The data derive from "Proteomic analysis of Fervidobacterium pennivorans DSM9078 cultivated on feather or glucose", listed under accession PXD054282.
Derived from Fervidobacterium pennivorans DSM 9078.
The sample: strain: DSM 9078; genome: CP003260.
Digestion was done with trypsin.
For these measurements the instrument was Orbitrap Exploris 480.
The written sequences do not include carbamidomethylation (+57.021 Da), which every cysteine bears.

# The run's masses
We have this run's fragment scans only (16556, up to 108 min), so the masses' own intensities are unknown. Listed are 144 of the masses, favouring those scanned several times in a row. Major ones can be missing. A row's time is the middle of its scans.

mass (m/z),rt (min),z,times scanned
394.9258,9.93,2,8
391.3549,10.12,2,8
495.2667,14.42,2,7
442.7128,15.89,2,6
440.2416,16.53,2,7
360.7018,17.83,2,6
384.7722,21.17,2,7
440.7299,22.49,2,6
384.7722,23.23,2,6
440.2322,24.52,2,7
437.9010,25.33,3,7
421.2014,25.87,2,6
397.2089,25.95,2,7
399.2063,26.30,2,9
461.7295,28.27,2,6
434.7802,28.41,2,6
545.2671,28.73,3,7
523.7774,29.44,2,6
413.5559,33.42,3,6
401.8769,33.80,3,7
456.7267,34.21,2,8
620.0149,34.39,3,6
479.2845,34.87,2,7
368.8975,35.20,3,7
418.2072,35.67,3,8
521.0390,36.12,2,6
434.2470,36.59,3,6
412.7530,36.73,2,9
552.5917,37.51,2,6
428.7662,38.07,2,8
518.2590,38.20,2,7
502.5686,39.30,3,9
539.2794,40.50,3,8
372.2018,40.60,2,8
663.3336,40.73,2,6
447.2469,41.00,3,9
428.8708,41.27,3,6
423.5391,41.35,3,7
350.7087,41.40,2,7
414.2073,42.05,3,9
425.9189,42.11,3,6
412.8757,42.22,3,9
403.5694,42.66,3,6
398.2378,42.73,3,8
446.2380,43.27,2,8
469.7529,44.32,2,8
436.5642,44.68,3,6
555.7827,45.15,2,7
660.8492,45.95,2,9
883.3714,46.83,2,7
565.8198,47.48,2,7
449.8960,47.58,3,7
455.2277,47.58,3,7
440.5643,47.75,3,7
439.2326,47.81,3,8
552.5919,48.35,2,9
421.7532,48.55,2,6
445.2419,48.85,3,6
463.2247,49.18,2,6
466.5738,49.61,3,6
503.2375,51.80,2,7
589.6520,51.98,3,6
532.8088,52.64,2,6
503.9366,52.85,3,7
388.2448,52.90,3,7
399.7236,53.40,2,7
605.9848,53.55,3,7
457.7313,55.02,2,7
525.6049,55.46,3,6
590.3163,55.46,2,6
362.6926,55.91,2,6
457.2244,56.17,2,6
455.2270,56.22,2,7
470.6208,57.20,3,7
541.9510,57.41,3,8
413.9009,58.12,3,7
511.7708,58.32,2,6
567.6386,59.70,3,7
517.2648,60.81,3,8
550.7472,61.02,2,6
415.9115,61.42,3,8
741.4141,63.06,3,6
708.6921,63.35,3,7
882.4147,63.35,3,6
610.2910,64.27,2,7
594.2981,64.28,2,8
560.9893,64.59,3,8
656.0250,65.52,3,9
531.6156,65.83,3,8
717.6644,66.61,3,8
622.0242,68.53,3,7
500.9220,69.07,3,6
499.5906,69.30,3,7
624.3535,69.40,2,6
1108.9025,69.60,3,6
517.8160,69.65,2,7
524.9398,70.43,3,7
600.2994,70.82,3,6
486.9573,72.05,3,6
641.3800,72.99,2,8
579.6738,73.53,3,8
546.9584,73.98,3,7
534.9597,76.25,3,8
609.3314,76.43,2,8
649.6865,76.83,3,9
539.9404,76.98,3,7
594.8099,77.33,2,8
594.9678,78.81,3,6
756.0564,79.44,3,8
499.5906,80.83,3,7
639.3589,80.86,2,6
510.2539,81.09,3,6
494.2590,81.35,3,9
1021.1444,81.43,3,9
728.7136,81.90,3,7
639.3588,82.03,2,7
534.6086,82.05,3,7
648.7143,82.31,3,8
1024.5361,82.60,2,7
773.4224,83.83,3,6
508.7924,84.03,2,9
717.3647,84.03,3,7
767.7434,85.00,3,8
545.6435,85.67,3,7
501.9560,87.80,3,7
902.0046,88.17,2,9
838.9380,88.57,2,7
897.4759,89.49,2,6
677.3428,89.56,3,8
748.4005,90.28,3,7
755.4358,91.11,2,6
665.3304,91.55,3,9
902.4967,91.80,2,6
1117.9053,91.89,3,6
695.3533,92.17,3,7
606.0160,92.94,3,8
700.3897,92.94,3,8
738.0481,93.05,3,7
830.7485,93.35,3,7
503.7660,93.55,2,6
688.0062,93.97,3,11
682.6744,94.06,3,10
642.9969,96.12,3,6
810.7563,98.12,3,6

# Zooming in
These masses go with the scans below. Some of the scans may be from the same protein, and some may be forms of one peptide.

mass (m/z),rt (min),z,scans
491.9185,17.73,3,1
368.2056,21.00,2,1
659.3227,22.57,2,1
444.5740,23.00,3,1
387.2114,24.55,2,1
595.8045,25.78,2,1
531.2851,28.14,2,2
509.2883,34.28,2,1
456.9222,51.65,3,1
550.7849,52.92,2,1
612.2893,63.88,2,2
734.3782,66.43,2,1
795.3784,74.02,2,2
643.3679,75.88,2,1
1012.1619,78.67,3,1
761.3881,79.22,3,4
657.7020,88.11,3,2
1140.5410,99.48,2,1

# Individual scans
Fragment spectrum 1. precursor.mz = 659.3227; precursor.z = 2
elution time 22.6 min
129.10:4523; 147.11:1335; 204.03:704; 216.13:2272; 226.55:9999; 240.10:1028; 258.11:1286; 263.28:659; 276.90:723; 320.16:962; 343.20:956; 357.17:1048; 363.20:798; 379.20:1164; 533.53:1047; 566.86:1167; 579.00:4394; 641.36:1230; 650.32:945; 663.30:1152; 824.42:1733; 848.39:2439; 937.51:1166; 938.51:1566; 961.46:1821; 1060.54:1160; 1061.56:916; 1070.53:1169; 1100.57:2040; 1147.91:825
Labelled peaks:
- y3 +TSR, 363.20
- y6 +GQD, 663.30
- y9 +GGA, 848.39
- y10 +L, 961.46
- y11 +V, 1060.54
- b2 +QE, 258.11
- b3 +V, 357.17
- b2-H2O, 240.10
- p-H2O^2, 650.32
Hits:
- QEVLGGAGQDTSR (prob. 0.90)
From: Fibronectin type-III domain-containing protein (Ferpe_1845, H9UEF3)

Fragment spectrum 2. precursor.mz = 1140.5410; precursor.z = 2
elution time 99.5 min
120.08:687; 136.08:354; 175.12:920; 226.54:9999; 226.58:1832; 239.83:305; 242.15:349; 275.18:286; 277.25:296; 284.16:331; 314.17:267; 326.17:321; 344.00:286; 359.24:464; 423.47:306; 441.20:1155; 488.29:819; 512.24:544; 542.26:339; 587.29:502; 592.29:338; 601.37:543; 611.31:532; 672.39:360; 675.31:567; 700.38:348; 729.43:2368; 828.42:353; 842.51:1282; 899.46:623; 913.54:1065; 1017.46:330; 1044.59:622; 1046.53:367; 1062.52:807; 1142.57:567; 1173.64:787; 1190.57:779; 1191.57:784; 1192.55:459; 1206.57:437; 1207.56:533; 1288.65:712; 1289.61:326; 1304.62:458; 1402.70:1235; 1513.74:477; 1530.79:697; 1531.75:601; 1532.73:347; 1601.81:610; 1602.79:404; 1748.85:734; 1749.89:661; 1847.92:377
Labelled peaks: nothing assigned
Hits: no reliable match
Several fragments fit a peptide of similar m/z: VMENILQAYPDIDAVFAQNDEMALGAIEAIR (3+, m/z 1140.90): y1 175.12, y3 359.24, y4 488.29, b5 587.29, y7 729.43, y8 842.51, y9 913.54, y10 1044.59, y11 1173.64, y12 1288.65, y13 1402.70, y16 1748.85, y17 1847.92

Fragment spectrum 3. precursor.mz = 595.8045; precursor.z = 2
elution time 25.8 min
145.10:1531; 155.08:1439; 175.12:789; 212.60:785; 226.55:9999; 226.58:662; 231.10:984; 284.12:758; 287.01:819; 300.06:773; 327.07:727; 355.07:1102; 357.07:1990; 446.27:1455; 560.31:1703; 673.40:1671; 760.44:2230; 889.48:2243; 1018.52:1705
Labelled peaks:
- y1 +R, 175.12
- y4 +TAV, 446.27
- y5 +N, 560.31
- y6 +L, 673.40
- y7 +S, 760.44
- y8 +E, 889.48
- y9 +E, 1018.52
- b2-H2O, 155.08
- b3-H2O, 284.12
- a2, 145.10
- int(TE), 231.10
Hits:
- ATEESLNTAVR (prob. 0.99)
From: Uncharacterized protein (Ferpe_0597, H9UB34)

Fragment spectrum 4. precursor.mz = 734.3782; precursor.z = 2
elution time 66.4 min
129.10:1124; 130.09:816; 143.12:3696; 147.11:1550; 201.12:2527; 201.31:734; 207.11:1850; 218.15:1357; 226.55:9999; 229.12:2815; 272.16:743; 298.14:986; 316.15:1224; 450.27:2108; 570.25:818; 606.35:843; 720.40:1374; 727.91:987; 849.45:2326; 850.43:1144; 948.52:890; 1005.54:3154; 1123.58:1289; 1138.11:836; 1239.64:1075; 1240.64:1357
Labelled peaks:
- y1 +K, 147.11
- y4 +GFV, 450.27
- y7 +NGV, 720.40
- y8 +E, 849.45
- y9 +V, 948.52
- y10 +G, 1005.54
- y12 +SF, 1239.64
- b2 +VE, 229.12
- b3 +S, 316.15
- y1-H2O, 129.10
- y1-NH3, 130.09
- b3-H2O, 298.14
- a2, 201.12
- y12 iso1, 1240.64
Hits:
- VESFGVENGVGFVK (prob. 0.99)
From: Beta-glucanase/beta-glucan synthetase (Ferpe_0450, H9UAP7)

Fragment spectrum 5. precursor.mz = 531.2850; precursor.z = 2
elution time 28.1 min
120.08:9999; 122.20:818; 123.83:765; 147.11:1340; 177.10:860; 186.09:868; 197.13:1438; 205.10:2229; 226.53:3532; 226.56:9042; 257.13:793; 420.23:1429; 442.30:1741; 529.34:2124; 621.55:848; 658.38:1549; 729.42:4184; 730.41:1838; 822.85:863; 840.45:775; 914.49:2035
Labelled peaks:
- y1 +K, 147.11
- y4 +PVV, 442.30
- y5 +S, 529.34
- y6 +E, 658.38
- y7 +A, 729.42
- y9 +GQ, 914.49
- b2 +FG, 205.10
- y8-NH3, 840.45
- y8-H2O^2, 420.23
- a2, 177.10
- int(GQ), 186.09
- int(PV), 197.13
- int(GQA), 257.13
- F immonium, 120.08
Hits:
- FGQAESPVVK (prob. 0.99)
From: Fibronectin type-III domain-containing protein (Ferpe_1845, H9UEF3)

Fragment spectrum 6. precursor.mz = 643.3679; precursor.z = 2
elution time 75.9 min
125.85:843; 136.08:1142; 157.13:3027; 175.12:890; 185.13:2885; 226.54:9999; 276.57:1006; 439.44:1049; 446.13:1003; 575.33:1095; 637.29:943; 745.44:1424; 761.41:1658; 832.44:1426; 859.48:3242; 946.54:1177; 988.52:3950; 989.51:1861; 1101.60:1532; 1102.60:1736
Labelled peaks:
- y1 +R, 175.12
- y4 +WIT, 575.33
- y6 +GI, 745.44
- y7 +N, 859.48
- y8 +E, 988.52
- y9 +L, 1101.60
- b2 +AL, 185.13
- a2, 157.13
- y9 iso1, 1102.60
Hits:
- ALLENGIWITR (prob. 0.99)
From: Fibronectin type-III domain-containing protein (Ferpe_1845, H9UEF3)

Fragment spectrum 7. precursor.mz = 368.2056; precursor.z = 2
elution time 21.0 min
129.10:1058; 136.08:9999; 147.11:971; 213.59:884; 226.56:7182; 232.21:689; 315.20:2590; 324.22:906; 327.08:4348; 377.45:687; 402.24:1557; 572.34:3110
Labelled peaks:
- y1 +K, 147.11
- y3 +PA, 315.20
- y4 +S, 402.24
- y6 +GI, 572.34
- y1-H2O, 129.10
- Y immonium, 136.08
Hits:
- YGISPAK (prob. 0.98)
From: Beta-glucanase/beta-glucan synthetase (Ferpe_0450, H9UAP7)

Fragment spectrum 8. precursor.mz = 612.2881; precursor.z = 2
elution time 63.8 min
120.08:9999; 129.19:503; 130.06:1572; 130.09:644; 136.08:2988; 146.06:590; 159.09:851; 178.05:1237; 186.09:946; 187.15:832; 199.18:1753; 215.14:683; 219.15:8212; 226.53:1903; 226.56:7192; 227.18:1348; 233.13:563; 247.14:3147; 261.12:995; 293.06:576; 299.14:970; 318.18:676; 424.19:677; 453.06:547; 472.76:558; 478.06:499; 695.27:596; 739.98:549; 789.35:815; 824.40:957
Labelled peaks: nothing assigned
Hits: unassigned

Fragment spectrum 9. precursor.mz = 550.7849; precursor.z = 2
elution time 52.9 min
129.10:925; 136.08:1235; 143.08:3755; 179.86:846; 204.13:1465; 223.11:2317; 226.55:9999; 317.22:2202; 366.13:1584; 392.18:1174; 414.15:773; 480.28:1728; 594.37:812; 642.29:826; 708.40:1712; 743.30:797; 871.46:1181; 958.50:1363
Labelled peaks:
- y2 +GK, 204.13
- y3 +L, 317.22
- y4 +Y, 480.28
- y6 +DI, 708.40
- y7 +Y, 871.46
- y8 +S, 958.50
- b2 +AA, 143.08
- y1-H2O, 129.10
- int(SYD), 366.13
- int(YDI), 392.18
- Y immonium, 136.08
Hits:
- AASYDIYLGK (prob. 0.99)
From: Fibronectin type-III domain-containing protein (Ferpe_1845, H9UEF3)

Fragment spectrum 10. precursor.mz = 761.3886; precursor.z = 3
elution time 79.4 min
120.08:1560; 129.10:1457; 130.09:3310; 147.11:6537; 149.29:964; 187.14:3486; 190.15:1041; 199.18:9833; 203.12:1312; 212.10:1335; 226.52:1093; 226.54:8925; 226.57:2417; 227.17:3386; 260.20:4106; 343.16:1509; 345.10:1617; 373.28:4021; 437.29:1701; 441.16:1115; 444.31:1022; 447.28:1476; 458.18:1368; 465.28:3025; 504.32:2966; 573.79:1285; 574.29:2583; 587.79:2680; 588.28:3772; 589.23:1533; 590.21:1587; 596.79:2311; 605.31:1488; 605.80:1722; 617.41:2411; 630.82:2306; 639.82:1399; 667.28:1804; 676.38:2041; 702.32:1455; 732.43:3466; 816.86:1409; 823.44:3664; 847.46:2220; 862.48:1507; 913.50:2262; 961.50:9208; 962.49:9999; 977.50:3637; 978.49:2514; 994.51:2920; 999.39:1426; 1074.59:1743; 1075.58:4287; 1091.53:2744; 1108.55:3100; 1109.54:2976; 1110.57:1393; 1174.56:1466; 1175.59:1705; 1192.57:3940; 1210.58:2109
Labelled peaks: nothing assigned
Hits: no reliable match

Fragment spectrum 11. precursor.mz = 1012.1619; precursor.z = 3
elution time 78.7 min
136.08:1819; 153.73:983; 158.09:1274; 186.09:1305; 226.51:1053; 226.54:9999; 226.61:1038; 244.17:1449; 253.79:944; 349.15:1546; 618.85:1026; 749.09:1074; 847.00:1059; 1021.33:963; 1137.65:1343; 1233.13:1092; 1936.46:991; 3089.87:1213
Labelled peaks:
- y2 +PK, 244.17
- y10, 1137.65
- y11^2 +V, 618.85
- b2 +NA, 186.09
- b3 +Y, 349.15
- a2, 158.09
- Y immonium, 136.08
Hits:
- NAYGETEGPVWSFSTGDVPTKPELVEPK (prob. 0.60)
From: Fibronectin type-III domain-containing protein (Ferpe_1845, H9UEF3), if the peptide is right

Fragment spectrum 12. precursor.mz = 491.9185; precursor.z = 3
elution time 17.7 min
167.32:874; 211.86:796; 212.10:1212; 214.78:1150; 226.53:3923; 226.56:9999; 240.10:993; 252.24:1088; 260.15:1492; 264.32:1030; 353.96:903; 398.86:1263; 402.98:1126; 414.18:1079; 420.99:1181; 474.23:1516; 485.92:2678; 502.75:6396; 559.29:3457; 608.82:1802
Labelled peaks:
- y4^2, 260.15
- y9^2, 474.23
- y10^2 +G, 502.75
- y11^2 +L, 559.29
- y12^2 +V, 608.82
- b2-H2O, 240.10
- p-H2O^3, 485.92
Hits:
- QEVLGGAGQDTSRR (prob. 0.90)
From: Fibronectin type-III domain-containing protein (Ferpe_1845, H9UEF3)

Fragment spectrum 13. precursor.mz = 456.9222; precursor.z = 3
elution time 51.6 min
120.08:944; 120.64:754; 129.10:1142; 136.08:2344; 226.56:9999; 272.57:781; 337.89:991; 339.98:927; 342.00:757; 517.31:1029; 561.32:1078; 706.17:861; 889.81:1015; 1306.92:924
Labelled peaks:
- y5, 561.32
- b5, 517.31
- y1-H2O, 129.10
- F immonium, 120.08
- Y immonium, 136.08
Hits:
- KFLAGYQVDLSK (prob. 0.60)
From: Uncharacterized protein (Ferpe_0597, H9UB34), if the peptide is right

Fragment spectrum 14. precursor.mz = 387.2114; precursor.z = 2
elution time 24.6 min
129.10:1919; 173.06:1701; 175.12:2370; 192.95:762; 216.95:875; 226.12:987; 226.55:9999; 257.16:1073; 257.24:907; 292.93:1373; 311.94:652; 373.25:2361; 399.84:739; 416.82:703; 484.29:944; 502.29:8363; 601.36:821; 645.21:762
Labelled peaks:
- y1 +R, 175.12
- y3 +VV, 373.25
- y4 +E, 502.29
- y5 +V, 601.36
- b2 +DG, 173.06
- y2-NH3, 257.16
- y4-H2O, 484.29
Hits:
- DGVEVVR (prob. 0.99)
From: Fibronectin type-III domain-containing protein (Ferpe_1845, H9UEF3)

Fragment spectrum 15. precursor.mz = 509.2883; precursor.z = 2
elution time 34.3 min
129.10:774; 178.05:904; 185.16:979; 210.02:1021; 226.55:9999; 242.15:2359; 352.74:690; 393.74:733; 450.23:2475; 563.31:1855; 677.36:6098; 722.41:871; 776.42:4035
Labelled peaks:
- y4, 450.23
- y5 +I, 563.31
- y6 +N, 677.36
- y7 +V, 776.42
- b3 +GAI, 242.15
Hits:
- GAIVNISSTR (prob. 0.90)
From: Short-chain dehydrogenase (Ferpe_0485, H9UAT0)

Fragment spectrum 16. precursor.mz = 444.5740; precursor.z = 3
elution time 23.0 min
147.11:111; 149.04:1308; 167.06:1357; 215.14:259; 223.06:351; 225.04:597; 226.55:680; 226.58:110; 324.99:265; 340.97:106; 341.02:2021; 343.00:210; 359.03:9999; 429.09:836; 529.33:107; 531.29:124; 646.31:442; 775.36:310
Labelled peaks:
- y1 +K, 147.11
- y5, 529.33
- y10^2, 531.29
Hits:
- NRFGQAESPVVK (prob. 0.90)
From: Fibronectin type-III domain-containing protein (Ferpe_1845, H9UEF3)

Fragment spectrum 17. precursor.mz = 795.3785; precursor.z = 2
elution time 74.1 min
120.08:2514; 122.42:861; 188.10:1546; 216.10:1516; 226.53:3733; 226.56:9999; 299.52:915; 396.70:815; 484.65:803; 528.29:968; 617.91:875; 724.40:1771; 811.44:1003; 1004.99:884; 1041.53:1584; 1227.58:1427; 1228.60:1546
Labelled peaks:
- y4, 528.29
- y6 +PV, 724.40
- y7 +S, 811.44
- y9 +TE, 1041.53
- y11 +GE, 1227.58
- b2 +NT, 216.10
- a2, 188.10
- F immonium, 120.08
- y11 iso1, 1228.60
Hits:
- NTFGETESPVFSFK (prob. 0.90)
From: Fibronectin type-III domain-containing protein (Ferpe_1845, H9UEF3)

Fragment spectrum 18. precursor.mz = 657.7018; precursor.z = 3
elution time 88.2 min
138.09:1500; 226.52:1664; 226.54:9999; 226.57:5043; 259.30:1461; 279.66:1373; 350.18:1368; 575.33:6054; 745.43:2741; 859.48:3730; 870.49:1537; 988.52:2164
Against scan 6, the neutral mass is about 685.36 Da heavier. Recurring here: that scan's y4, y6, y7 and y8. Moved by the same mass: scan 6's b2 to 870.49 (b8 here).
Labelled peaks:
- y4, 575.33
- y6 +GI, 745.43
- y7 +N, 859.48
- y8 +E, 988.52
- b8, 870.49
- y4-NH3^2, 279.66
Hits:
- LSELDKALLENGIWITR (prob. 0.90)
From: Fibronectin type-III domain-containing protein (Ferpe_1845, H9UEF3)

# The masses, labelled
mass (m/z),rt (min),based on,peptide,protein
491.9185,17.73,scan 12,QEVLGGAGQDTSRR,Fibronectin type-III domain-containing protein (H9UEF3)
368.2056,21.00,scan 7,YGISPAK,Beta-glucanase/beta-glucan synthetase (H9UAP7)
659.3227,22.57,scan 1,QEVLGGAGQDTSR,Fibronectin type-III domain-containing protein (H9UEF3)
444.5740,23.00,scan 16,NRFGQAESPVVK,Fibronectin type-III domain-containing protein (H9UEF3)
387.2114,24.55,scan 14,DGVEVVR,Fibronectin type-III domain-containing protein (H9UEF3)
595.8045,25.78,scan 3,ATEESLNTAVR,Uncharacterized protein (H9UB34)
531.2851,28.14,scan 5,FGQAESPVVK,Fibronectin type-III domain-containing protein (H9UEF3)
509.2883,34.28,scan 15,GAIVNISSTR,Short-chain dehydrogenase (H9UAT0)
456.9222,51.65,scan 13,KFLAGYQVDLSK (uncertain),"Uncharacterized protein (H9UB34), if the peptide is right"
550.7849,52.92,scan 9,AASYDIYLGK,Fibronectin type-III domain-containing protein (H9UEF3)
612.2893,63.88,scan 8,unknown,-
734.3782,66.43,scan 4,VESFGVENGVGFVK,Beta-glucanase/beta-glucan synthetase (H9UAP7)
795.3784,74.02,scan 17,NTFGETESPVFSFK,Fibronectin type-III domain-containing protein (H9UEF3)
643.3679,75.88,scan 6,ALLENGIWITR,Fibronectin type-III domain-containing protein (H9UEF3)
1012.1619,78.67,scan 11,NAYGETEGPVWSFSTGDVPTKPELVEPK (uncertain),"Fibronectin type-III domain-containing protein (H9UEF3), if the peptide is right"
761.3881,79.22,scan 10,unknown,-
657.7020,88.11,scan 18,LSELDKALLENGIWITR,Fibronectin type-III domain-containing protein (H9UEF3)
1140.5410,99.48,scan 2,unknown,-

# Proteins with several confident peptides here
- Scans 1, 5, 6, 9, 12, 14, 16, 17 and 18: 9 peptides of Fibronectin type-III domain-containing protein (Ferpe_1845, H9UEF3). These scans cover residues 78-94, 156-162, 268-281, 314-323, 538-549 and 739-752 of its 1131 residues. Scan 11 may belong here too.
- Scans 4 and 7: 2 peptides of Beta-glucanase/beta-glucan synthetase (Ferpe_0450, H9UAP7). These scans cover residues 261-281 of its 387 residues.